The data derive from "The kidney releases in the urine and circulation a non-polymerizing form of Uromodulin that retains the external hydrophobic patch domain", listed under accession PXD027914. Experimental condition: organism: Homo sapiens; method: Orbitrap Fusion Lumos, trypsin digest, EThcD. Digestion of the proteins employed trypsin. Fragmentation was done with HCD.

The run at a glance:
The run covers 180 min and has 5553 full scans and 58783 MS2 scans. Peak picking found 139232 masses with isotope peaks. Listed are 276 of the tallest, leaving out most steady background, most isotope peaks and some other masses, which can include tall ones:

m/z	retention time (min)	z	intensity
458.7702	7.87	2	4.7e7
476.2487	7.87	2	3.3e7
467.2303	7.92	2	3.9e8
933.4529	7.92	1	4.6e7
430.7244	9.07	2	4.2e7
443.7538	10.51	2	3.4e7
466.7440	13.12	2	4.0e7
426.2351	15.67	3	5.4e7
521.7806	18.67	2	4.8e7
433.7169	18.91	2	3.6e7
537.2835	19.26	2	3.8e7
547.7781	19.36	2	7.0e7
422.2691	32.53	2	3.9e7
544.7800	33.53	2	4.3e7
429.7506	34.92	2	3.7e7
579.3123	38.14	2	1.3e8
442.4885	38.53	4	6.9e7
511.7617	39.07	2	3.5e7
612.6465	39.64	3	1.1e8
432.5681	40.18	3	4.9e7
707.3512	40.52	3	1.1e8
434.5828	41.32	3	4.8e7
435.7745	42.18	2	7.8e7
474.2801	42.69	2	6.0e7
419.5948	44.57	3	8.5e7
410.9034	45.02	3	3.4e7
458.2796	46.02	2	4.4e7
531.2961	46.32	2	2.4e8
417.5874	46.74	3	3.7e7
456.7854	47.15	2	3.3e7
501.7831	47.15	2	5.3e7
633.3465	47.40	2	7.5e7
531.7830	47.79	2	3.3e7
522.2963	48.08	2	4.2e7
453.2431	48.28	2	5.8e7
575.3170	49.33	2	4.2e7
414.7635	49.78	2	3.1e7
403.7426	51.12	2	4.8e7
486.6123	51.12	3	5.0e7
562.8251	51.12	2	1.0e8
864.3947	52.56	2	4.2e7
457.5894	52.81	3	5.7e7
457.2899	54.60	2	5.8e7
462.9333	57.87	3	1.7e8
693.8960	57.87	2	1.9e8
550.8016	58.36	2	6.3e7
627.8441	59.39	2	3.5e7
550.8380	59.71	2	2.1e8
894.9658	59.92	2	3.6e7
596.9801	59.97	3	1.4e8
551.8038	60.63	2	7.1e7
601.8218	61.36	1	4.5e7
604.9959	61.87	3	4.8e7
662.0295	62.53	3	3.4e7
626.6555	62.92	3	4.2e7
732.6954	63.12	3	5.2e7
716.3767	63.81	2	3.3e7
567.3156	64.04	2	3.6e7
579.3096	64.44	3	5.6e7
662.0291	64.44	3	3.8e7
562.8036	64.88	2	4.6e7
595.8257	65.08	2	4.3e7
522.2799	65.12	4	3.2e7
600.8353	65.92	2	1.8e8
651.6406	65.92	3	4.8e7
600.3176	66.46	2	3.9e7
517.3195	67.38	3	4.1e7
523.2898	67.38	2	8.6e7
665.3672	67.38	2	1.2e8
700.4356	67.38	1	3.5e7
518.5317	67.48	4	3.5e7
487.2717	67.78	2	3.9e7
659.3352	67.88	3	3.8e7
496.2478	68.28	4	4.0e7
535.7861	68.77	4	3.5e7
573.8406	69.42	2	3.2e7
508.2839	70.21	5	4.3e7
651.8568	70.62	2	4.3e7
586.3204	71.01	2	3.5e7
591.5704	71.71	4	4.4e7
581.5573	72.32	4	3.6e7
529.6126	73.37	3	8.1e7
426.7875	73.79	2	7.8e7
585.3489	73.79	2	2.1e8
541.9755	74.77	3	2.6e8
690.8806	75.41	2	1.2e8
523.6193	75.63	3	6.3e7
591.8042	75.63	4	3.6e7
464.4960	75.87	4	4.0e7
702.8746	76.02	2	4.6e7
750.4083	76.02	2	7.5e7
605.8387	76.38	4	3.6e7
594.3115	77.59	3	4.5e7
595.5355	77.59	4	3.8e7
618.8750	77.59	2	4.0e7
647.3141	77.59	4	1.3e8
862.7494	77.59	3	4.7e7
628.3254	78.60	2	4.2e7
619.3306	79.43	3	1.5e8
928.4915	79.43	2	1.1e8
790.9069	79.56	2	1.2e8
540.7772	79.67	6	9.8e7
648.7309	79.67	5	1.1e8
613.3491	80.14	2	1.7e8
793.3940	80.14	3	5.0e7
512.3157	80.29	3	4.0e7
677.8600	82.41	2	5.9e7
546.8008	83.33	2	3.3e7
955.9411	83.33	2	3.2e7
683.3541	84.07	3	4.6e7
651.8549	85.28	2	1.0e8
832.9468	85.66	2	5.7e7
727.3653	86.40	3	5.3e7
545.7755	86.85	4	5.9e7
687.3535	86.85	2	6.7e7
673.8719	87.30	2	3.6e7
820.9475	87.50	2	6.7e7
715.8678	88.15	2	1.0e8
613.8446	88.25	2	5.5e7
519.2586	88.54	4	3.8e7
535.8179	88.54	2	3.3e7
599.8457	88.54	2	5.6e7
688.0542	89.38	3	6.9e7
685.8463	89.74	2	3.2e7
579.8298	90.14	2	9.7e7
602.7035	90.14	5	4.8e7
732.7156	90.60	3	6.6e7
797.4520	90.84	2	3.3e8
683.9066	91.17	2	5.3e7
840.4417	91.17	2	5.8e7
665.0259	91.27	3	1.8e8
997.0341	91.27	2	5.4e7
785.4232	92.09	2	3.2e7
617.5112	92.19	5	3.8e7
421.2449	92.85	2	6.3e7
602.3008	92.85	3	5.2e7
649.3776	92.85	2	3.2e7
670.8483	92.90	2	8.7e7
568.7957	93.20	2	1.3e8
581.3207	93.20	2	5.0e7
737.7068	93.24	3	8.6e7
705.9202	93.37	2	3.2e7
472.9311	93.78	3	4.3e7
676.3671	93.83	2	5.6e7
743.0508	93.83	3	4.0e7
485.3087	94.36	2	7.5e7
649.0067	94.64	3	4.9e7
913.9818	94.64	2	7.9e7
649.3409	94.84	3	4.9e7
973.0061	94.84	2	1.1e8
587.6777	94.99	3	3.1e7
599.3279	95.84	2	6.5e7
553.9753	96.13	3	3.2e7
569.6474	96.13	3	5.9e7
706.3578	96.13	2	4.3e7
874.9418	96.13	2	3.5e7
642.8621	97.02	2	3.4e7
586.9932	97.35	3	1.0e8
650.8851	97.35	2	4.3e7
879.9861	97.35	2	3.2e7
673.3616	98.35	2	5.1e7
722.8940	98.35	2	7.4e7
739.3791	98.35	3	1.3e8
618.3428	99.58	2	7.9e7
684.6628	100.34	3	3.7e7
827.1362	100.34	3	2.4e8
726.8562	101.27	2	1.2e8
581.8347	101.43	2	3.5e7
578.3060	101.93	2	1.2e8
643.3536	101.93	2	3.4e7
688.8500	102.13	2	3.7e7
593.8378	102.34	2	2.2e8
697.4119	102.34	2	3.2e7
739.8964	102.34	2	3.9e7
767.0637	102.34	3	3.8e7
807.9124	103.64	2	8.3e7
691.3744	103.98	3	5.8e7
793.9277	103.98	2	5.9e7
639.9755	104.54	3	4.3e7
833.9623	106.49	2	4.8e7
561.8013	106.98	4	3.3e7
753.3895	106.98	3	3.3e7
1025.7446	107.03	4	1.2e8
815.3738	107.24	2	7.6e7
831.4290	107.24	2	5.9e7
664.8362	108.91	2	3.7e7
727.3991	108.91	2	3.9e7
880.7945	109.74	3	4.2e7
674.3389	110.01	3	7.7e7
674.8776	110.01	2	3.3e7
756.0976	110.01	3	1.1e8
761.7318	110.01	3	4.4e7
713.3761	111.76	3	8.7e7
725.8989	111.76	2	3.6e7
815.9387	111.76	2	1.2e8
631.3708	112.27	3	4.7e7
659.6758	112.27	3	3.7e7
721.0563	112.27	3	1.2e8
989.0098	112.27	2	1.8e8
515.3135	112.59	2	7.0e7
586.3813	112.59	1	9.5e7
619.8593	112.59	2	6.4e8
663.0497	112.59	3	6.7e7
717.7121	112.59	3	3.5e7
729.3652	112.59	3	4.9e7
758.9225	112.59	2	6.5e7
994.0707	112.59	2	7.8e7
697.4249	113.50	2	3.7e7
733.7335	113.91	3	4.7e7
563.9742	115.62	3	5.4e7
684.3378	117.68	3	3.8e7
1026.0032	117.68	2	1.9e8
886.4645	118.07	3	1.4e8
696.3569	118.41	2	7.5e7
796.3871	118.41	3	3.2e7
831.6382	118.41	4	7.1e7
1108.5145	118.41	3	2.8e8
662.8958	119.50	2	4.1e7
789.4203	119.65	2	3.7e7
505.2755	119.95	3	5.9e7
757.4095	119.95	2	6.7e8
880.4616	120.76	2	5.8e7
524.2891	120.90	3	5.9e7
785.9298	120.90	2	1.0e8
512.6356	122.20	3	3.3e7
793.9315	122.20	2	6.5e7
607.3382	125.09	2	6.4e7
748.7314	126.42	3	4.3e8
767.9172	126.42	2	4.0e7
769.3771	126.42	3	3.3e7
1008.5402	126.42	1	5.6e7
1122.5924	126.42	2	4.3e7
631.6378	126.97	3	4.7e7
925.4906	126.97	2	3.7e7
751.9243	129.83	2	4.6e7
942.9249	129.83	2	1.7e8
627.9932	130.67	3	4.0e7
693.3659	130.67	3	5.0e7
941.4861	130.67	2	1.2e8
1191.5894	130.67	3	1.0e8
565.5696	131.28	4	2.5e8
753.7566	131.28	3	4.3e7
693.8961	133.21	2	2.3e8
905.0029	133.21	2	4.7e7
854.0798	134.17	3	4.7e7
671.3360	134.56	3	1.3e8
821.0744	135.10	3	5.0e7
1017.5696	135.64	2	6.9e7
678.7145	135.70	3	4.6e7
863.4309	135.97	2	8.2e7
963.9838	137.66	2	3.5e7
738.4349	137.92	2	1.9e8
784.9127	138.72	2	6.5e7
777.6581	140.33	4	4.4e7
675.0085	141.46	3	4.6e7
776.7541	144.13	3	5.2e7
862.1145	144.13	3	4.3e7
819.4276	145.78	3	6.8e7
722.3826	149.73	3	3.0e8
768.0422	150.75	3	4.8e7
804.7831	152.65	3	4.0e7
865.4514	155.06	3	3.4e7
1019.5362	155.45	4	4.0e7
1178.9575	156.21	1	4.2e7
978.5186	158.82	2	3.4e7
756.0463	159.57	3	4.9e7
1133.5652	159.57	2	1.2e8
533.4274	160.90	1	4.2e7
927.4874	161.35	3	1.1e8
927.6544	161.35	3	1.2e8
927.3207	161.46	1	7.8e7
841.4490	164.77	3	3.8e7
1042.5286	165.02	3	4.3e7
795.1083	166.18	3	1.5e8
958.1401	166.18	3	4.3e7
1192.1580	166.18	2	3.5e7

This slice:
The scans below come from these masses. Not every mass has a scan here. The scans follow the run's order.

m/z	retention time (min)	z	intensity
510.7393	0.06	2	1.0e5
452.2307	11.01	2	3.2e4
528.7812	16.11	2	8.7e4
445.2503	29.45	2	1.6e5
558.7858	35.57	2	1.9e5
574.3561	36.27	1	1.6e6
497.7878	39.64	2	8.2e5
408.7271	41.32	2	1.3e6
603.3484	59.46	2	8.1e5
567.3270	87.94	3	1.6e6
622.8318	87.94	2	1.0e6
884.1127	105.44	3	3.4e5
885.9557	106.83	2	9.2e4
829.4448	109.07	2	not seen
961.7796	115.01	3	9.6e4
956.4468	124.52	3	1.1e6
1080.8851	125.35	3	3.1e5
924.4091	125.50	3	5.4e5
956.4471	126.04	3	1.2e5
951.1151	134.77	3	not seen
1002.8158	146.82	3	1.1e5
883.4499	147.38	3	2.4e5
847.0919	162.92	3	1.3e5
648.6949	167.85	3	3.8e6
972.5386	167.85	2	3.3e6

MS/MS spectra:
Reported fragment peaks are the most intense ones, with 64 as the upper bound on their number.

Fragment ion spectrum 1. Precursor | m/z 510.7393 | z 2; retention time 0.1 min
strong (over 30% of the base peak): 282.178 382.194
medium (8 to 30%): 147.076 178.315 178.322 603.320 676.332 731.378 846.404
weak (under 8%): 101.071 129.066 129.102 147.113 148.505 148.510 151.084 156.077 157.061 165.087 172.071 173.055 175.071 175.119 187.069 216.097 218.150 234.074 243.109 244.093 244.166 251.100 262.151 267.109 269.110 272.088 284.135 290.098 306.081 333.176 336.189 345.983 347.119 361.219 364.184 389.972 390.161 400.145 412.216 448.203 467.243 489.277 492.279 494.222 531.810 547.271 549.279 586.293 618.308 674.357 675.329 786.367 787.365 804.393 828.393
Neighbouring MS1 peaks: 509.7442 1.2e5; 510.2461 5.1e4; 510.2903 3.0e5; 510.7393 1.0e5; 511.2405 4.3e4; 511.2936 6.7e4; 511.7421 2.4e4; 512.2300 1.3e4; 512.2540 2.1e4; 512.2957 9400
Candidate: SSDGANQVSR, confident, 99%
Assigned peaks:
- y8, 846.404
- y7, 731.378
- y5, 603.320
- a2, 147.076
- b2, 175.071
- y2, 262.151
- y3, 361.219
- y4, 489.277
- y6, 674.357
- b3-H2O, 272.088
- immonium Q, 101.071
- y1, 175.119
- b2-H2O, 157.061
- b3, 290.098
- y5-NH3, 586.293
- internal DGA, 244.093
- b5-H2O, 400.145
- b4, 347.119
- y8-H2O, 828.393
- internal GAN, 243.109
Probably co-isolated: TNQGAVDDAK [z=2] - y1 147.113, b2 216.097, y2 218.150, y3 333.176, y4 448.203, y5 547.271, y6 618.308, y7 675.329

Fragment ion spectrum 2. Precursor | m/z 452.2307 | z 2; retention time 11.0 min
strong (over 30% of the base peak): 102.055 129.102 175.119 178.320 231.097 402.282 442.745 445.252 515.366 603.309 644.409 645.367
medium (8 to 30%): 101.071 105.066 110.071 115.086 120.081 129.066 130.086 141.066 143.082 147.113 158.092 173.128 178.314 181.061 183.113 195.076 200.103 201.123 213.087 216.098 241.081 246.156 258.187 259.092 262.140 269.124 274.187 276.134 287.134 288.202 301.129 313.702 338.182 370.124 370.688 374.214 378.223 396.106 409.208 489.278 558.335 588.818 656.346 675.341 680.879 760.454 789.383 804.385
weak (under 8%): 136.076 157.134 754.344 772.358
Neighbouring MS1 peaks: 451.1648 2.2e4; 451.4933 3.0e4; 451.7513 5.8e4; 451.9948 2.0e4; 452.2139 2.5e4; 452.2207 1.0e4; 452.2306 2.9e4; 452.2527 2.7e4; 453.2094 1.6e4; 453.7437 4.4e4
Candidate: EESLAQAR, probable, 95%
Assigned peaks:
- y4, 445.252
- y1, 175.119
- y6, 645.367
- a1, 102.055
- a2, 231.097
- b2-H2O, 241.081
- b2, 259.092
- immonium Q, 101.071
- y3, 374.214
- y2, 246.156
- y1-NH3, 158.092
- y5, 558.335

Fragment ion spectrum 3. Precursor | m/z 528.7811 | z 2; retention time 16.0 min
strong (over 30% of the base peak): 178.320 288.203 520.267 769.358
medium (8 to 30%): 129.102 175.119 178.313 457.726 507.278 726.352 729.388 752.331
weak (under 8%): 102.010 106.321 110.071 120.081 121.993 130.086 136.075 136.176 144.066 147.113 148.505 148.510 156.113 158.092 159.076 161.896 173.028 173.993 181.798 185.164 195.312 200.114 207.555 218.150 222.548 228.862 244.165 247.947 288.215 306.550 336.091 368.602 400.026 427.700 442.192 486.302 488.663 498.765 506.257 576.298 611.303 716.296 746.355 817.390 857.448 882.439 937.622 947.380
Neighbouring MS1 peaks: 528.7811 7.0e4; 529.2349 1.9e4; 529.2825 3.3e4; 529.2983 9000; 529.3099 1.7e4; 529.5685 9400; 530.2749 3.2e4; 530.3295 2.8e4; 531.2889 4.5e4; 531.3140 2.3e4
Candidate: no reliable match

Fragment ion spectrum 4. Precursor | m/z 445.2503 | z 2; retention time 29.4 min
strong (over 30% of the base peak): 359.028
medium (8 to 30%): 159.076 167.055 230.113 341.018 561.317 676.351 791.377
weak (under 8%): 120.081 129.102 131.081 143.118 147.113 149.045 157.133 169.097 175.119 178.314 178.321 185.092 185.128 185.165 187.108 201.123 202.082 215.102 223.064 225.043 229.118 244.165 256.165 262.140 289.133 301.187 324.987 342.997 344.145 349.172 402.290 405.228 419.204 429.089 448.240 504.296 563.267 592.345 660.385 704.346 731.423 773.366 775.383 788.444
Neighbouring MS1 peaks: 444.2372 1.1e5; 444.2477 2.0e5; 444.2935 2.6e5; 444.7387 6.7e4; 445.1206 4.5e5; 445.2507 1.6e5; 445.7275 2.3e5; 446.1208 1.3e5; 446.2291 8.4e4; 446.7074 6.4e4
Candidate: TGAVGVVMR, confident, 99%
Assigned peaks:
- y5, 561.317
- b3, 230.113
- b2, 159.076
- y6, 660.385
- y1, 175.119
- y7, 731.423
- y8, 788.444
- y3, 405.228
- y4, 504.296
- a2, 131.081
- y2-NH3, 289.133
Probably co-isolated: VDIDVSDK [z=2] - y1 147.113, b2 215.102, y2 262.140, y3 349.172, y4 448.240, y5 563.267, y6 676.351, y7 791.377

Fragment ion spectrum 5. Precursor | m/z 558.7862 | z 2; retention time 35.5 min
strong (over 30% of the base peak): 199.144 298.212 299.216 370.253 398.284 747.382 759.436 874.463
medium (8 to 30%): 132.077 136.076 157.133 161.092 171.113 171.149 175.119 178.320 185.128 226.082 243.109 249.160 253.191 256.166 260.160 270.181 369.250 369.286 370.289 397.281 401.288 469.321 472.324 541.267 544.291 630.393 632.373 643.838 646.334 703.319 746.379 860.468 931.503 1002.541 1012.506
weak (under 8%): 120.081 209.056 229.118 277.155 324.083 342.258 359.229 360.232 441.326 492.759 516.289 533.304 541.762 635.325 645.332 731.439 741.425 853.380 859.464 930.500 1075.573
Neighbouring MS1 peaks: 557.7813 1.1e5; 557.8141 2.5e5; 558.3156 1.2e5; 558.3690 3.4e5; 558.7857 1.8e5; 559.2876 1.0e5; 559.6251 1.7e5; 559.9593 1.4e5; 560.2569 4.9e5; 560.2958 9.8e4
Candidate: NQDEASALIR, confident, 99%
Assigned peaks:
- y8, 874.463
- y7, 759.436
- y6, 630.393
- y1, 175.119
- b2-NH3, 226.082
- b2, 243.109
- y4, 472.324
- y3, 401.288
- y9-H2O++, 492.759
- y7-H2O, 741.425
Probably co-isolated: LAALTEQNVR [z=2] - b2 185.128, b3 256.166, b4 369.250, y4 516.289, y5 645.332, y6 746.379, y7 859.464, y8 930.500

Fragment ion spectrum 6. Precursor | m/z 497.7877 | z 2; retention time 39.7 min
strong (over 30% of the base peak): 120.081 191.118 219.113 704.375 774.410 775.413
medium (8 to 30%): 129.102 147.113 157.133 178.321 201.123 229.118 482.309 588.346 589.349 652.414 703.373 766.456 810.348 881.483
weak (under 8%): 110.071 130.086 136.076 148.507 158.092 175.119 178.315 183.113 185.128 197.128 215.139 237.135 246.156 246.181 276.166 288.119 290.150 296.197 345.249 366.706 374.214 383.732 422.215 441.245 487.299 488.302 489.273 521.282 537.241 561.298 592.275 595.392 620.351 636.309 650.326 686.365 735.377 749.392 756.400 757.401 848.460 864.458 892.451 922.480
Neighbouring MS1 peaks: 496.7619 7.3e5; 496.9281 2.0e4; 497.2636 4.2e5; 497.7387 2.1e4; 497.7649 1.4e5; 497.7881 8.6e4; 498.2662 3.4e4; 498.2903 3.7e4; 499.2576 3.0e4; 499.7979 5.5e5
Candidate: LDNGLHVVK, confident, 99%
Assigned peaks:
- y8, 881.483
- y7, 766.456
- a2, 201.123
- b2, 229.118
- y1, 147.113
- y1-H2O, 129.102
- y4, 482.309
- y6, 652.414
- y2, 246.181
- y7++, 383.732
- y1-NH3, 130.086
- y8++, 441.245
- y8-NH3, 864.458
- b6, 650.326
- b7, 749.392
- y3, 345.249
- b8, 848.460
- immonium H, 110.071
- y5, 595.392
- prec-NH3++, 489.273

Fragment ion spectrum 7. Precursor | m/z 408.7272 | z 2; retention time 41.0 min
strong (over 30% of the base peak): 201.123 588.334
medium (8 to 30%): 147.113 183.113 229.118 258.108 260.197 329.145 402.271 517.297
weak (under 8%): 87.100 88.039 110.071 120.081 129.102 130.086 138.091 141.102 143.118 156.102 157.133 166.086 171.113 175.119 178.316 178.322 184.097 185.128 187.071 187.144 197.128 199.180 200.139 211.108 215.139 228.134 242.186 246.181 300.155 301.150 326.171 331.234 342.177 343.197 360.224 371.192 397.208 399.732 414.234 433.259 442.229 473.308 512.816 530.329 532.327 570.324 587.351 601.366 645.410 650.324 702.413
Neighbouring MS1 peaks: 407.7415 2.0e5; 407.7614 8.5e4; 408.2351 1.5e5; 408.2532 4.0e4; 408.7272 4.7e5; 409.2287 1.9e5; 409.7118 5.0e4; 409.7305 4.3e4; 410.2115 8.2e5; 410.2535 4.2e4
Candidate: DLADAAIK, possible, 50% or DLADAALK, possible, 50%
The sequence fits with Ile and with Leu.
Assigned peaks under the best match:
- a2, 201.123
- y6, 588.334
- internal ADA, 258.108
- internal ADAA, 329.145
- b2, 229.118
- y2, 260.197
- y4, 402.271
- y5, 517.297
- y1, 147.113
- y1-H2O, 129.102
- y3, 331.234
- y1-NH3, 130.086
- internal AD, 187.071
- internal LADA, 371.192
- y6-H2O, 570.324
- a1, 88.039
- internal LA-CO, 157.133
- y2-H2O, 242.186
- internal LA, 185.128
- b2-H2O, 211.108
- b3, 300.155

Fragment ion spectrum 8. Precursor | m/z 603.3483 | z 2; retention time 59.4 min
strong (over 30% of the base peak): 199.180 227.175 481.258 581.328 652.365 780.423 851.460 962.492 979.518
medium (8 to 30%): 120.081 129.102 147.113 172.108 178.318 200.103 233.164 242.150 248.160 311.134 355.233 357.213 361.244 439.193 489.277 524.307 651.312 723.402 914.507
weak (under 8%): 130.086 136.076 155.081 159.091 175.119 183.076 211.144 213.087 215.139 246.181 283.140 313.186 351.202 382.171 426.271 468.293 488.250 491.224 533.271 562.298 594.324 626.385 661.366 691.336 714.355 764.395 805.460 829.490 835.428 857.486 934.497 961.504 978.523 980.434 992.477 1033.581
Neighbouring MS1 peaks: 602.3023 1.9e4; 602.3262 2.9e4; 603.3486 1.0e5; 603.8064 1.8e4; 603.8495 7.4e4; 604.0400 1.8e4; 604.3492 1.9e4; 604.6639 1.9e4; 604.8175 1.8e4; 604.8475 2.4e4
Candidate: LLQAGAAGYLTK, confident, 99%
Assigned peaks:
- y9, 851.460
- a2, 199.180
- y8, 780.423
- y10-H2O++, 481.258
- y5, 581.328
- y10, 979.518
- y10-NH3, 962.492
- y6, 652.365
- b2, 227.175
- b3, 355.233
- y3, 361.244
- y2, 248.160
- y1-H2O, 129.102
- internal QA, 200.103
- internal LQ, 242.150
- y1, 147.113
- y7, 723.402
- y4, 524.307
- internal QA-CO, 172.108
- internal LT, 215.139
- internal LQA, 313.186
- immonium Y, 136.076
- y1-NH3, 130.086
- y10-H2O, 961.504
- b4, 426.271

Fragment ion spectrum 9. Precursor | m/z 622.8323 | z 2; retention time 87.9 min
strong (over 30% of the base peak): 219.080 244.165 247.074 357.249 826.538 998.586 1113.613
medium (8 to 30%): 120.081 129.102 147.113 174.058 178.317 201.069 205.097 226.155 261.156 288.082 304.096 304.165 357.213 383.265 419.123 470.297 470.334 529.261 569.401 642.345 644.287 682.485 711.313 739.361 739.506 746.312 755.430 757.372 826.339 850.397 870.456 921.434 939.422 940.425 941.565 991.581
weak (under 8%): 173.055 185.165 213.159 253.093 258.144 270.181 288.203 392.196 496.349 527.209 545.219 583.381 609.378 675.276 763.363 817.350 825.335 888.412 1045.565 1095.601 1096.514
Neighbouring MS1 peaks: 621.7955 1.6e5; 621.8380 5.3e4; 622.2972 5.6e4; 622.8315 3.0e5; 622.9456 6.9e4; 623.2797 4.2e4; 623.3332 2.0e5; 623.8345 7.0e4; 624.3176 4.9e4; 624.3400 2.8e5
Candidate: MDGDSGLVLLPK, confident, 99%
Assigned peaks:
- y2, 244.165
- y10, 998.586
- y11, 1113.613
- b2, 247.074
- y8, 826.538
- a2, 219.080
- y3, 357.249
- y7, 739.506
- y4, 470.334
- y5, 569.401
- y1-H2O, 129.102
- y1, 147.113
- b4, 419.123
- b3, 304.096
- y2-H2O, 226.155
- y9, 941.565
- internal GLVL, 383.265
- internal DGD, 288.082
- y6, 682.485
- internal SGLV, 357.213
- b9, 888.412
- internal LV, 213.159
- y11-H2O, 1095.601
- internal GLV, 270.181
- internal DG, 173.055
- internal SGL, 258.144
- internal LV-CO, 185.165

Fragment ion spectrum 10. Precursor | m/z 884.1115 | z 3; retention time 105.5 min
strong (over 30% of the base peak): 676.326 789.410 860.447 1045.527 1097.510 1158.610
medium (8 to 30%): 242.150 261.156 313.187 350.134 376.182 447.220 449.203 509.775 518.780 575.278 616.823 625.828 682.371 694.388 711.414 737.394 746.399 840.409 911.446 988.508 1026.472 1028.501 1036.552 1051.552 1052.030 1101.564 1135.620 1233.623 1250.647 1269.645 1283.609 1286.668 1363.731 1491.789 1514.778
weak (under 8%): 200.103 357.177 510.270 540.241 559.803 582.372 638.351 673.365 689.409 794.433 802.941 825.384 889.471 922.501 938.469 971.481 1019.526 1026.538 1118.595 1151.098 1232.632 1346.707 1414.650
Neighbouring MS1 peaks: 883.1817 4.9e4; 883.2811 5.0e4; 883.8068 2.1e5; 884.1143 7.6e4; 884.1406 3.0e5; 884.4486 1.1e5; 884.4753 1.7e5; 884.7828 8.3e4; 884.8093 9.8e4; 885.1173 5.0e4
Candidate: GEYVVPRPQPIM[Oxidation]AVADASDYSLQK, probable, 90%
Assigned peaks:
- y10, 1097.510
- y19++, 1052.030
- b3, 350.134
- y9, 1026.472
- y8-H2O++, 447.220
- b4, 449.203
- y8, 911.446
- y7, 840.409
- y20++, 1101.564
- internal AVA, 242.150
- y5, 638.351
- internal AVAD, 357.177
- y21++, 1151.098
- y13, 1414.650
- y22++, 1232.632
- b9, 1026.538
- internal PRPQPI, 689.409
Probably co-isolated: QALLREPNNVDLQLGQALTQADGGK [z=3] - b2 200.103, y3 261.156, b3 313.187, y4 376.182, y6 575.278, b5 582.372, y7 676.326, b6 711.414, y8 789.410, y9 860.447, y10 988.508, b9 1036.552, y11 1045.527, b10 1135.620, y12 1158.610, b11 1250.647, y13 1286.668, b12 1363.731, b13 1491.789, y15 1514.778

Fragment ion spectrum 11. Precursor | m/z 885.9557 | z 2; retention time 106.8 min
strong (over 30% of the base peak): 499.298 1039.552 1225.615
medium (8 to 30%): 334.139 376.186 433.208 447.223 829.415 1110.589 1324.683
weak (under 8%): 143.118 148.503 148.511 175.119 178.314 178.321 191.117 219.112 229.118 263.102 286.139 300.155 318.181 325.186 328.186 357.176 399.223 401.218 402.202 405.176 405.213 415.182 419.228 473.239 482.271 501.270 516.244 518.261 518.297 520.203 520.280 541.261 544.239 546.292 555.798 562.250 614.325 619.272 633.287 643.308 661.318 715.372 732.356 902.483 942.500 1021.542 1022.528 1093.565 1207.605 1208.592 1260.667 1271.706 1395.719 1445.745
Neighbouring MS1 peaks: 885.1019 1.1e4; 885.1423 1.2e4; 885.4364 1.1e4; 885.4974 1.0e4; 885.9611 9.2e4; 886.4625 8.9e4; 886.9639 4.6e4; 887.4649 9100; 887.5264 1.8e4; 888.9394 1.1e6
Candidate: LDFAVDAPLNTDPQVR, confident, 99%
Assigned peaks:
- y9, 1039.552
- y4, 499.298
- y11, 1225.615
- y10, 1110.589
- b3, 376.186
- b4, 447.223
- internal DFA, 334.139
- y12, 1324.683
- internal DFAV, 433.208
- b8, 829.415
- b2, 229.118
- internal FA, 219.112
- b9, 942.500
- b5, 546.292
- internal AVD, 286.139
- y9-NH3, 1022.528
- y1, 175.119
- a4, 419.228
- y13, 1395.719
- y6, 715.372
- b6, 661.318
- b7, 732.356
- y9++, 520.280
- y5, 614.325
- internal PLNTD, 541.261
- internal DF, 263.102
- y11-NH3, 1208.592
- a5, 518.297
- internal FAV, 318.181
- internal FA-CO, 191.117
- y9-H2O, 1021.542
- y4-NH3, 482.271
- b6-H2O, 643.308
- internal AVDA, 357.176
- internal PLN, 325.186
- y10-NH3, 1093.565
- y11-H2O, 1207.605
- y10++, 555.798

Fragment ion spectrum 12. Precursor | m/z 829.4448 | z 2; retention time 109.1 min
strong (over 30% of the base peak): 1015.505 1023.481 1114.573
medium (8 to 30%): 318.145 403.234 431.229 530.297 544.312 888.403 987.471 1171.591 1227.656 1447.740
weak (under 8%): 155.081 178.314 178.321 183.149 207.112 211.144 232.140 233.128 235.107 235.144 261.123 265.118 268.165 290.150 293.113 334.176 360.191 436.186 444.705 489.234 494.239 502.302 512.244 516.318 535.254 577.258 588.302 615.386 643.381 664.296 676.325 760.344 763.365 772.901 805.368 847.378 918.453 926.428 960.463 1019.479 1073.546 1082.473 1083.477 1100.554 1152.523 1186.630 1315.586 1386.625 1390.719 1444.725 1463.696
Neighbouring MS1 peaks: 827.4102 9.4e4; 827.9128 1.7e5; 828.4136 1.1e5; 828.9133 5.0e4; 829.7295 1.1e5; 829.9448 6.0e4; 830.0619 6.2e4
Candidate: LPGYIVPLEVSEEGR, confident, 99%
Assigned peaks:
- y9, 1015.505
- y10, 1114.573
- b4, 431.229
- a4, 403.234
- y11, 1227.656
- internal PGYIV, 530.297
- internal PGY, 318.145
- y13, 1447.740
- b5, 544.312
- b6, 643.381
- a5, 516.318
- a6, 615.386
- a2, 183.149
- b3, 268.165
- y6, 676.325
- b2, 211.144
- y14++, 772.901
- y7, 805.368
- internal PG, 155.081
- y5, 577.258
- y12, 1390.719
- y8, 918.453
- internal GYI, 334.176
- y2, 232.140
Probably co-isolated: LTHTC[Carbamidomethyl]FQVLAYEPYVEVC[Carbamidomethyl]EK [z=3] - y3 436.186, y4 535.254, y5 664.296, b6 760.344, y6 763.365, b7 888.403, y7 926.428, b8 987.471, y8 1023.481, b9 1100.554, y9 1152.523, b10 1171.591, y10 1315.586, y11 1386.625, b12 1463.696

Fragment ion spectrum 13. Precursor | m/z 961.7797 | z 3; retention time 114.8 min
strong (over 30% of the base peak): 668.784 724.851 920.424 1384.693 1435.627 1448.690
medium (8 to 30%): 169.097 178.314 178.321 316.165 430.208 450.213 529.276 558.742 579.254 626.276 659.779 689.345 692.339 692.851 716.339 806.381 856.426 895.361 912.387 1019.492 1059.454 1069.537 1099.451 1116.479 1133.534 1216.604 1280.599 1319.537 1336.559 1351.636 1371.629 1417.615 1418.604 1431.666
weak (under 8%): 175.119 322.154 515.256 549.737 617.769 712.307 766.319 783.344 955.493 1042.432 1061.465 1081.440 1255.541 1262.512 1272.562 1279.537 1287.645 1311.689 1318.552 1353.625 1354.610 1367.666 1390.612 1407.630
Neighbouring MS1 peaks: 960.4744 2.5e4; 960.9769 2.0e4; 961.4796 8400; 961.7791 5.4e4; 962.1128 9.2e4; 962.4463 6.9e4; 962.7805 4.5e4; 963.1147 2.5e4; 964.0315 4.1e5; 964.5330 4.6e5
Candidate: QM[Oxidation]LDHAAEFGYGVPAFNVNNLEQM[Oxidation]R, confident, 99%
Assigned peaks:
- y12, 1448.690
- y12-CH4SO, 1384.693
- y12++, 724.851
- y7, 920.424
- b13, 1435.627
- b12++, 668.784
- y9, 1133.534
- b12, 1336.559
- b13-NH3, 1418.604
- b10++, 558.742
- y7-CH4SO, 856.426
- b12-H2O++, 659.779
- internal PAFN, 430.208
- b10, 1116.479
- b12-NH3, 1319.537
- b10-NH3, 1099.451
- y12-CH4SO++, 692.851
- y8, 1019.492
- y12-NH3++, 716.339
- internal PA, 169.097
- y10, 1280.599
- y4, 579.254
- b8, 912.387
- y9-CH4SO, 1069.537
- b13-CH4SO, 1371.629
- internal PAFNV, 529.276
- b8-NH3, 895.361
- y10-CH4SO, 1216.604
- y6, 806.381
- y5, 692.339
- y12-NH3, 1431.666
- y3, 450.213
- b13-H2O, 1417.615
- internal PAF, 316.165
- y11, 1351.636
- b9, 1059.454
- y8-CH4SO, 955.493
- b12-CH4SO, 1272.562
- b7, 783.344
- y11-CH4SO, 1287.645
- b7-NH3, 766.319
- b11, 1279.537
- y1, 175.119
- b9-NH3, 1042.432
- b10-H2O++, 549.737
- y4-CH4SO, 515.256
- a13, 1407.630
- b12-H2O, 1318.552
- b6, 712.307
- b11-NH3, 1262.512
- y2, 322.154

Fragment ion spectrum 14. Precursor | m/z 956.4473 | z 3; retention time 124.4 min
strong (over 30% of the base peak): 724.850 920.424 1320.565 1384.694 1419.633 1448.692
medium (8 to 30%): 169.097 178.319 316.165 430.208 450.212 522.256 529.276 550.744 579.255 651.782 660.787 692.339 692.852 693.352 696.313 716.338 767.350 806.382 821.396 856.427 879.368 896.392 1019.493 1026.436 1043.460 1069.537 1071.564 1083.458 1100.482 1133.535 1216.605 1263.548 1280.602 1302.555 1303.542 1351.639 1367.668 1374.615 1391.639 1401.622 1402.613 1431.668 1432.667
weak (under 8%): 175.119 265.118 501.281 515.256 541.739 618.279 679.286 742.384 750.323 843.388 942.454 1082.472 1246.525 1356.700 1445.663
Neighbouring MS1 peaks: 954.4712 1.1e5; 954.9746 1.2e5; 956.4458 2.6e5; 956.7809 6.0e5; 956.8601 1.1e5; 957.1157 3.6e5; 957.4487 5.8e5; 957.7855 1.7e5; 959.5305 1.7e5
Against scan 13, this peptide measures about 16.00 Da lighter. Recurring here: scan 13's y6, y7, y8, y9, y10, y11, y12 and y12++. Shifted by that mass: scan 13's b6 to 696.313, b7 to 767.350, b8 to 896.392, b9 to 1043.460, b10 to 1100.482.
Candidate: QMLDHAAEFGYGVPAFNVNNLEQM[Oxidation]R, confident, 99%
Assigned peaks:
- y12, 1448.692
- y12-CH4SO, 1384.694
- y12++, 724.850
- b13, 1419.633
- b12, 1320.565
- y7, 920.424
- b12-NH3, 1303.542
- y9, 1133.535
- b13-NH3, 1402.613
- y7-CH4SO, 856.427
- b10, 1100.482
- internal PAFN, 430.208
- y9-CH4SO, 1069.537
- y10, 1280.602
- internal PA, 169.097
- y8, 1019.493
- y4, 579.255
- b10-NH3, 1083.458
- b12++, 660.787
- b12-H2O++, 651.782
- b8, 896.392
- internal PAFNV, 529.276
- b9, 1043.460
- y12-CH4SO++ isotope, 693.352
- y10-CH4SO, 1216.605
- b8-NH3, 879.368
- y3, 450.212
- y12-NH3 isotope, 1432.667
- y6, 806.382
- y12-NH3++, 716.338
- y12-CH4SO++, 692.852
- y12-NH3, 1431.668
- b11, 1263.548
- a13, 1391.639
- b6, 696.313
- b13-H2O, 1401.622
- b7, 767.350
- b12-H2O, 1302.555
- internal PAF, 316.165
- b10++, 550.744
- b9-NH3, 1026.436
- y11, 1351.639
- y5, 692.339
- b7-NH3, 750.323
- b10-H2O, 1082.472
- y6-CH4SO, 742.384
- y1, 175.119
- b10-H2O++, 541.739
- b6-NH3, 679.286
- y4-CH4SO, 515.256
- b11-NH3, 1246.525

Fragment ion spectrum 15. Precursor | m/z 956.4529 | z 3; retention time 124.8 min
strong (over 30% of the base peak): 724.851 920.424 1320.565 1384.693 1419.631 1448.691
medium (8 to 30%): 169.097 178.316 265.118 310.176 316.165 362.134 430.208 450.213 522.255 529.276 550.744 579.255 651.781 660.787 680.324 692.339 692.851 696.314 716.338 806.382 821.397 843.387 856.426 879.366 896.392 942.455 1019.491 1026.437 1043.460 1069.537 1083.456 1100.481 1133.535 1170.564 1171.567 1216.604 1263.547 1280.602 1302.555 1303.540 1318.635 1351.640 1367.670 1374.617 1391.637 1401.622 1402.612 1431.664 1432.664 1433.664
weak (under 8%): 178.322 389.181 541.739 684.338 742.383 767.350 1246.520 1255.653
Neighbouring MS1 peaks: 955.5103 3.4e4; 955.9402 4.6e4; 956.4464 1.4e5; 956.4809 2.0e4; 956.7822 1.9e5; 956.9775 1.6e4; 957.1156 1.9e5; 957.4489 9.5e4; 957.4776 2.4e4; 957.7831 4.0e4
The same precursor as scan 14 and at about the same time. Shared peaks include scan 14's y6, y7, y8, y9, y10, y11, y12 and y12++.
Candidate: QMLDHAAEFGYGVPAFNVNNLEQM[Oxidation]R, probable, 90%
Assigned peaks:
- y12, 1448.691
- y12-CH4SO, 1384.693
- y12++, 724.851
- b13, 1419.631
- y7, 920.424
- b12, 1320.565
- y9, 1133.535
- y7-CH4SO, 856.426
- b12-NH3, 1303.540
- b13-NH3, 1402.612
- b10, 1100.481
- y9-CH4SO, 1069.537
- internal PAFN, 430.208
- b12-H2O++, 651.781
- internal PA, 169.097
- y12-NH3 2nd isotope, 1433.664
- b8, 896.392
- y10, 1280.602
- y4, 579.255
- y8, 1019.491
- b10-NH3, 1083.456
- y12-NH3 isotope, 1432.664
- y12-CH4SO++, 692.851
- b12++, 660.787
- b8-NH3, 879.366
- b9, 1043.460
- y6, 806.382
- y10-CH4SO, 1216.604
- internal PAFNV, 529.276
- b11, 1263.547
- b13-H2O, 1401.622
- y3, 450.213
- y5, 692.339
- y11, 1351.640
- y12-NH3, 1431.664
- internal PAF, 316.165
- b6, 696.314
- a13, 1391.637
- b12-H2O, 1302.555
- y12-NH3++, 716.338
- b9-NH3, 1026.437
- b10++, 550.744
- b7, 767.350
- b10-H2O++, 541.739
- y6-CH4SO, 742.383
- b11-NH3, 1246.520

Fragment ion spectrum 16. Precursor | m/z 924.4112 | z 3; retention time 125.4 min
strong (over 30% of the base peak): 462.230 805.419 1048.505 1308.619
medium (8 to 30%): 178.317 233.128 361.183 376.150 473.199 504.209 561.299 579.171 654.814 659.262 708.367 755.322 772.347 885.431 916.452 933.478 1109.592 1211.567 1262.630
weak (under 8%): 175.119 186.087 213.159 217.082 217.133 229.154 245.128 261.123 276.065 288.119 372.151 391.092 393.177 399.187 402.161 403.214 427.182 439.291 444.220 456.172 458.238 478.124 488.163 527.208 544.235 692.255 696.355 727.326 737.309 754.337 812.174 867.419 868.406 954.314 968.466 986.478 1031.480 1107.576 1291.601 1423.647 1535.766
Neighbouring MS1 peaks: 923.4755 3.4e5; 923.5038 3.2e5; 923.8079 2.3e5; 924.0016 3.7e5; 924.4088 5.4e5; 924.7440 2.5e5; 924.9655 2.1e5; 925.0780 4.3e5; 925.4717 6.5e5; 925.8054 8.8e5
Candidate: TDANAADLLTSDC[Carbamidomethyl]DPYDQPFVTGER, confident, 99%
Assigned peaks:
- y7, 805.419
- y11, 1308.619
- y4, 462.230
- y9, 1048.505
- y8, 933.478
- y11++, 654.814
- y5, 561.299
- y3, 361.183
- internal DPY, 376.150
- internal PYDQ, 504.209
- y10, 1211.567
- y6, 708.367
- b8, 772.347
- b9, 885.431
- y8-NH3, 916.452
- b8-NH3, 755.322
- internal PY-CO, 233.128
- b7, 659.262
- b5, 473.199
- y7++, 403.214
- y12, 1423.647
- y1, 175.119
- internal PY, 261.123
- internal SDC[Carbamidomethyl]D, 478.124
- b9-H2O, 867.419
- b2, 217.082
- b9-NH3, 868.406
- internal DC[Carbamidomethyl]D, 391.092
- b8-H2O, 754.337
- internal DANA, 372.151
- y4-H2O, 444.220
- internal DC[Carbamidomethyl], 276.065
- b10, 986.478
- b6, 544.235
- internal PF, 245.128
- b4, 402.161
- b3, 288.119
- internal PF-CO, 217.133
- b5-NH3, 456.172
- b10-H2O, 968.466
- y8-H2O++, 458.238
- y9-NH3, 1031.480
- y11-NH3, 1291.601
- b6-NH3, 527.208
- internal AN, 186.087

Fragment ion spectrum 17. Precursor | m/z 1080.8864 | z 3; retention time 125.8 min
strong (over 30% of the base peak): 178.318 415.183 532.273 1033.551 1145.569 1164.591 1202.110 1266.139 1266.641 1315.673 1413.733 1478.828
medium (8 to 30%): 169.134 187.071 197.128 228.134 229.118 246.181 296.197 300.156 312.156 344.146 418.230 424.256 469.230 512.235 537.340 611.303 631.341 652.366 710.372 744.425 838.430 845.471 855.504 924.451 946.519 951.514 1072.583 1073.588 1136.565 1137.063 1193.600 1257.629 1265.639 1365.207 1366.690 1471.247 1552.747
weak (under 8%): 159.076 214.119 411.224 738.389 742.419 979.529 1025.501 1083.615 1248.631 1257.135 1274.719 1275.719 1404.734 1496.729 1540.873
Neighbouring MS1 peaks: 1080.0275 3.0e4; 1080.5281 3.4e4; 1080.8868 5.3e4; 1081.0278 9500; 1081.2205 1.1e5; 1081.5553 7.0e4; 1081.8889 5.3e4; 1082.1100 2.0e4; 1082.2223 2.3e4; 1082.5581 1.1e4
Candidate: ADLDPVVQIPARAENVGETTMSTTLVNGDVK, confident, 99%
Assigned peaks:
- y22++, 1145.569
- y24++ isotope, 1266.641
- y10, 1033.551
- y27++, 1413.733
- y25++, 1315.673
- y24++, 1266.139
- b4, 415.183
- y23++, 1202.110
- y5, 532.273
- y11, 1164.591
- b7, 710.372
- y13, 1366.690
- y24-NH3++, 1257.629
- b8, 838.430
- b6, 611.303
- y15, 1552.747
- y12, 1265.639
- y6, 631.341
- y9, 946.519
- internal PVVQ, 424.256
- b9, 951.514
- internal PV, 197.128
- y8, 845.471
- internal PV-CO, 169.134
- b2, 187.071
- internal PVVQI, 537.340
- y2, 246.181
- y22-NH3++, 1137.063
- internal PVV, 296.197
- y7, 744.425
- b5, 512.235
- y26++, 1365.207
- internal DL, 229.118
- b3, 300.156
- y4, 418.230
- y22-H2O++, 1136.565
- y23-NH3++, 1193.600
- y28++, 1471.247
- internal VQ, 228.134
- internal DPV, 312.156
- internal DLD, 344.146
- b14++, 738.389
- y24-H2O++, 1257.135
- internal NV, 214.119
- y27-H2O++, 1404.734
- internal DPVV, 411.224
- a2, 159.076

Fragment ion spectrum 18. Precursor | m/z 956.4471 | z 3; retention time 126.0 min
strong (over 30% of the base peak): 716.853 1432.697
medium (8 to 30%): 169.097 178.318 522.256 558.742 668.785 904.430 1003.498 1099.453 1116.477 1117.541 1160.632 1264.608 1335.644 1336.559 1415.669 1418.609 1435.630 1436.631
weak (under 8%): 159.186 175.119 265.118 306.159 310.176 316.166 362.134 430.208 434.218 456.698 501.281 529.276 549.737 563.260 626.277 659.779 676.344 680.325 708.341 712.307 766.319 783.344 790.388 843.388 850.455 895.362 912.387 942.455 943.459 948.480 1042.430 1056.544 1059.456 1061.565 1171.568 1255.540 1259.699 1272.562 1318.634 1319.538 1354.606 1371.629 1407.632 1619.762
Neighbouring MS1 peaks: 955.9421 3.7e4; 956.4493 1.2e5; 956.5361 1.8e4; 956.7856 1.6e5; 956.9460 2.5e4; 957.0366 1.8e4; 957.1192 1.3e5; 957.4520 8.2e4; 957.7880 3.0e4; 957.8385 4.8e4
Relative to scan 13, this peptide measures about 16.00 Da lighter. Recurring here: that scan's b8, b9, b10, b10++, b12, b12++, b13 and y1. Shifted by that mass: that scan's y2 to 306.159, y3 to 434.218, y4 to 563.260, y5 to 676.344, y6 to 790.388.
Candidate: QM[Oxidation]LDHAAEFGYGVPAFNVNNLEQMR, confident, 99%
Assigned peaks:
- y12, 1432.697
- y12++, 716.853
- y7, 904.430
- y9, 1117.541
- y10, 1264.608
- b13 isotope, 1436.631
- y8, 1003.498
- b13, 1435.630
- b12++, 668.785
- b12, 1336.559
- b10, 1116.477
- b10-NH3, 1099.453
- y11, 1335.644
- internal PA, 169.097
- b13-NH3, 1418.609
- b10++, 558.742
- y12-NH3, 1415.669
- b12-H2O++, 659.779
- y4, 563.260
- b8-NH3, 895.362
- internal PAFN, 430.208
- b12-NH3, 1319.538
- b13-CH4SO, 1371.629
- y3, 434.218
- y12-NH3++, 708.341
- y6, 790.388
- internal PAFNV, 529.276
- b8, 912.387
- b10-H2O++, 549.737
- internal PAF, 316.166
- y5, 676.344
- b9, 1059.456
- b7-NH3, 766.319
- b12-CH4SO, 1272.562
- a13, 1407.632
- b6, 712.307
- y1, 175.119
- b7, 783.344
- y2, 306.159
- b9-NH3, 1042.430
- b8++, 456.698

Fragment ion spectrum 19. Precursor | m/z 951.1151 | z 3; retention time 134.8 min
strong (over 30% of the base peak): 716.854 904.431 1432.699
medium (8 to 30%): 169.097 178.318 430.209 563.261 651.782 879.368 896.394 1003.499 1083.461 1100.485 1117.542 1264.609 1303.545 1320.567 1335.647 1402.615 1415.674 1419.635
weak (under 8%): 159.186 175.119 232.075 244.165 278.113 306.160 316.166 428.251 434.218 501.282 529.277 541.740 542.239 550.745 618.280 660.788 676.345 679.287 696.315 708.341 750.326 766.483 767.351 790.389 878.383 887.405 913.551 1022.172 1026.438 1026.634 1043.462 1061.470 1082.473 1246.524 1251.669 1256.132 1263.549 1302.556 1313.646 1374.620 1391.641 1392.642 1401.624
Against scan 18, this peptide measures about 16.00 Da lighter. The peaks in common include that scan's y6, y7, y8, y9, y10, y11, y12 and y12++. Shifted by that mass: that scan's b6 to 696.315, b7 to 767.351, b8 to 896.394, b9 to 1043.462, b10 to 1100.485.
Candidate: QMLDHAAEFGYGVPAFNVNNLEQMR, confident, 99%
Assigned peaks:
- y12, 1432.699
- y7, 904.431
- y12++, 716.854
- y9, 1117.542
- b12, 1320.567
- b13, 1419.635
- y10, 1264.609
- y8, 1003.499
- b12-NH3, 1303.545
- b10, 1100.485
- internal PA, 169.097
- b13-NH3, 1402.615
- b10-NH3, 1083.461
- y12-NH3, 1415.674
- internal PAFN, 430.209
- b8, 896.394
- y11, 1335.647
- y4, 563.261
- b8-NH3, 879.368
- b12-H2O++, 651.782
- b9, 1043.462
- internal PAFNV, 529.277
- y6, 790.389
- y3, 434.218
- y12-NH3++, 708.341
- b6, 696.315
- y5, 676.345
- b12++, 660.788
- b7, 767.351
- internal PAF, 316.166
- b11, 1263.549
- b13-H2O, 1401.624
- b10++, 550.745
- a13 isotope, 1392.642
- b7-NH3, 750.326
- b10-H2O, 1082.473
- y1, 175.119
- b9-NH3, 1026.438
- a13, 1391.641
- b12-H2O, 1302.556
- y2, 306.160
- b10-H2O++ isotope, 542.239
- b11-NH3, 1246.524
- b10-H2O++, 541.740
- y7-NH3, 887.405
- b6-NH3, 679.287
- b8-H2O, 878.383
- internal GYG, 278.113

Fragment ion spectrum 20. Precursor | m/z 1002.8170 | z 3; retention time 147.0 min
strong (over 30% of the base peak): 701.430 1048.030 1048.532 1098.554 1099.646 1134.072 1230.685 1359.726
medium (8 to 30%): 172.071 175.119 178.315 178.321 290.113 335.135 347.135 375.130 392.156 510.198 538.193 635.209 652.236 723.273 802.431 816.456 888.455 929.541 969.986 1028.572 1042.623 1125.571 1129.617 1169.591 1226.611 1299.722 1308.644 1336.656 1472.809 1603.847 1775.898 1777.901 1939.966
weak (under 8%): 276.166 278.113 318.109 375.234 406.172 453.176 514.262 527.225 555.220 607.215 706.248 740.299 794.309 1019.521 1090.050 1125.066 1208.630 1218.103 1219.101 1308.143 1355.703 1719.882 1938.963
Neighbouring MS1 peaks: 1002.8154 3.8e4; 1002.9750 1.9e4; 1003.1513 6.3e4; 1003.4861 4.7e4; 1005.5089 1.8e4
Candidate: GNYGYNAATGVYGDMIEMGILDPTKVTR, confident, 99%
Assigned peaks:
- y6, 701.430
- y19++ isotope, 1048.532
- y20++, 1098.554
- y21++, 1134.072
- y10, 1099.646
- y12, 1359.726
- y19++, 1048.030
- y11, 1230.685
- y8, 929.541
- y17++, 969.986
- y23++, 1226.611
- y7, 816.456
- y22++, 1169.591
- b7-NH3, 723.273
- b4-NH3, 375.130
- b6-NH3, 652.236
- y13, 1472.809
- b2, 172.071
- y16++, 888.455
- y16, 1775.898
- y17 isotope, 1939.966
- b3, 335.135
- y9, 1042.623
- y25++, 1336.656
- y14++, 802.431
- y24++ isotope, 1308.644
- y14, 1603.847
- y21-H2O++ isotope, 1125.571
- b5-NH3, 538.193
- b4, 392.156
- y1, 175.119
- y17, 1938.963
- b8-NH3, 794.309
- b7, 740.299
- y24++, 1308.143
- b5, 555.220
- y2, 276.166
- a5, 527.225
- internal GYNA, 406.172
- y21-H2O++, 1125.066
- y3, 375.234
- internal NY, 278.113
- b3-NH3, 318.109
- y20-NH3++, 1090.050
- y18++, 1019.521
- y23-NH3++, 1218.103

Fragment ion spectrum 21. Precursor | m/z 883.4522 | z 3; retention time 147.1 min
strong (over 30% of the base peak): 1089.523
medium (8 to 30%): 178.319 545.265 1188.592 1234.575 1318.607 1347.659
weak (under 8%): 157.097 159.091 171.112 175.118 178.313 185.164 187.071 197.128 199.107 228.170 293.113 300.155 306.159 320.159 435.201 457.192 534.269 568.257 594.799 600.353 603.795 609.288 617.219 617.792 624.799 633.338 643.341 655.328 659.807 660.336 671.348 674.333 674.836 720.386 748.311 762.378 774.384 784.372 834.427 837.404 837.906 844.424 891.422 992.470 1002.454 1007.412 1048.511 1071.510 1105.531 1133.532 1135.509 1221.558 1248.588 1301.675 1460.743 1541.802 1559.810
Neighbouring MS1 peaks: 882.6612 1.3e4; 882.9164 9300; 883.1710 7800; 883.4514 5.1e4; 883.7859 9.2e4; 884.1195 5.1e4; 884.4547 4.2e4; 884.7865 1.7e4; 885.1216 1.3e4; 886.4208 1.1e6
Candidate: VKLAGMEDGFGEILVPTEEVVEMR, confident, 99%
Assigned peaks:
- y9, 1089.523
- b12, 1234.575
- y9++, 545.265
- b13, 1347.659
- y10, 1188.592
- b14, 1460.743
- y8, 992.470
- y7, 891.422
- y11, 1301.675
- b15, 1559.810
- y6, 762.378
- b12++, 617.792
- y5, 633.338
- y2, 306.159
- b13++ isotope, 674.836
- y4, 534.269
- y9-H2O, 1071.510
- b13++, 674.333
- internal PT, 199.107
- internal PTEE, 457.192
- b10, 1048.511
- y1, 175.118
- y3, 435.201
- internal GE, 187.071
- b11, 1105.531
- b2, 228.170
- internal PTEEVV, 655.328
- y10++, 594.799
- b6, 600.353
- b8, 844.424
- internal PT-CO, 171.112
- internal VP, 197.128
- b15-H2O, 1541.802
- internal GEI, 300.155

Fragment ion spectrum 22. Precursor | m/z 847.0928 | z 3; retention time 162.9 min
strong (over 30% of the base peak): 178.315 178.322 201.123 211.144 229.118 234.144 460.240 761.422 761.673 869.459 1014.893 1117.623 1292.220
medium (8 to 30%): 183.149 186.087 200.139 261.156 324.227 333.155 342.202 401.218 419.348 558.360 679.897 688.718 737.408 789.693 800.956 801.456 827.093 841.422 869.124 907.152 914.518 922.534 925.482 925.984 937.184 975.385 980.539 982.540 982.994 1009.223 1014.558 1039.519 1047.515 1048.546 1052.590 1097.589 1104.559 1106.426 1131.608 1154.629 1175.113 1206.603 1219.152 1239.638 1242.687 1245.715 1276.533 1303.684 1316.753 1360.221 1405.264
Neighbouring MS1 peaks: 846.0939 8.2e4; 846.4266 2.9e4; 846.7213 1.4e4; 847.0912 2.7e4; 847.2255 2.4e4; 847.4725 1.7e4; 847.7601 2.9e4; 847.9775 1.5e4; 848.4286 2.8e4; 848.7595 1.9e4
Candidate: QGFLEDGMDMVAKPFSIDLLANK, probable, 85% or QGFLDEGMDMVAKPFSIDLLANK, unlikely, 5%
The evidence is split between these peptides.
Assigned peaks under the best match:
- y10, 1117.623
- y18++, 982.994
- b3, 333.155
- y19++, 1047.515
- prec-NH3+++, 841.422
- y17++ isotope, 925.984
- b10-H2O, 1106.426
- b12-H2O, 1276.533
- y12, 1316.753
- y11, 1245.715
- y2, 261.156
- y5, 558.360
- b2, 186.087
- y17++, 925.482
- b9-H2O, 975.385

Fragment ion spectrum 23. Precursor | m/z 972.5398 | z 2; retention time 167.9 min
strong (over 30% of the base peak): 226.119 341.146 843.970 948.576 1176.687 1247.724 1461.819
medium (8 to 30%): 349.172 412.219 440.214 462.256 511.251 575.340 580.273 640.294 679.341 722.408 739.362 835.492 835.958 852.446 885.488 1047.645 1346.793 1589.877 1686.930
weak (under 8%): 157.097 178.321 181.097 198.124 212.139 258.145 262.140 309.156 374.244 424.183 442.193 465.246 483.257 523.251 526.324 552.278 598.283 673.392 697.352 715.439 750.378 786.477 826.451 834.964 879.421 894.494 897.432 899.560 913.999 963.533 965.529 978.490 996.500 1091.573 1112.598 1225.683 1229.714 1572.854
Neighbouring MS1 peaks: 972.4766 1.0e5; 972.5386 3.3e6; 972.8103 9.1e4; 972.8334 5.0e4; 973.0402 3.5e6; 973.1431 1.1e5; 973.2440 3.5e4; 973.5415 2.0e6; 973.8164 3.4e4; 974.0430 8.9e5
Candidate: VGTPQDVAEVILFLLSDK, confident, 99%
Assigned peaks:
- y11, 1247.724
- y15++, 843.970
- y13, 1461.819
- internal PQD, 341.146
- y10, 1176.687
- y8, 948.576
- internal PQ, 226.119
- y12, 1346.793
- y9, 1047.645
- y6, 722.408
- internal PQDV, 440.214
- y7, 835.492
- y3, 349.172
- y16-H2O++, 885.488
- y4, 462.256
- y5, 575.340
- y15, 1686.930
- b7-H2O, 679.341
- y14, 1589.877
- b6-H2O, 580.273
- internal PQDVAE, 640.294
- internal PQDVA, 511.251
- y16++, 894.494
- b6, 598.283
- prec-H2O++, 963.533
- y2, 262.140
- b3, 258.145
- b5, 483.257
- y14-NH3, 1572.854
- internal PQ-CO, 198.124
- b10-H2O, 978.490
- b5-H2O, 465.246
- b7, 697.352
- internal TPQD, 442.193
- b9-H2O, 879.421
- b8-H2O, 750.378
- y17-H2O++, 913.999
- b2, 157.097
- y15-H2O++, 834.964
- b10, 996.500
- internal ILF, 374.244
- b9, 897.432
- y11-H2O, 1229.714
- b11-H2O, 1091.573

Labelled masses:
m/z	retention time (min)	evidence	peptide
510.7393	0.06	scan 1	SSDGANQVSR
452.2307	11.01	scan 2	EESLAQAR
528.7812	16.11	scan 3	unlabelled
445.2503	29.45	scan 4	TGAVGVVMR
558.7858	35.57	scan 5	NQDEASALIR
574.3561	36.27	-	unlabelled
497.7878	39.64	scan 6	LDNGLHVVK
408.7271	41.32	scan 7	DLADAAIK (I or L uncertain)
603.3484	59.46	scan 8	LLQAGAAGYLTK
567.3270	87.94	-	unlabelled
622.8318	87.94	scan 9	MDGDSGLVLLPK
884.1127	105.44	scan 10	GEYVVPRPQPIM[Oxidation]AVADASDYSLQK
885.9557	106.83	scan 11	LDFAVDAPLNTDPQVR
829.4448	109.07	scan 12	LPGYIVPLEVSEEGR
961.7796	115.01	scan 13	QM[Oxidation]LDHAAEFGYGVPAFNVNNLEQM[Oxidation]R
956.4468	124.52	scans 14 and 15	QMLDHAAEFGYGVPAFNVNNLEQM[Oxidation]R
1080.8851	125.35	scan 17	ADLDPVVQIPARAENVGETTMSTTLVNGDVK
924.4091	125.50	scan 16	TDANAADLLTSDC[Carbamidomethyl]DPYDQPFVTGER
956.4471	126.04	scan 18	QM[Oxidation]LDHAAEFGYGVPAFNVNNLEQMR
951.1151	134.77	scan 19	QMLDHAAEFGYGVPAFNVNNLEQMR
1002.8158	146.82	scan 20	GNYGYNAATGVYGDMIEMGILDPTKVTR
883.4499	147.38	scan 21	VKLAGMEDGFGEILVPTEEVVEMR
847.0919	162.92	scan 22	QGFLEDGMDMVAKPFSIDLLANK
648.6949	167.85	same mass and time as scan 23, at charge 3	VGTPQDVAEVILFLLSDK
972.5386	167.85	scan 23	VGTPQDVAEVILFLLSDK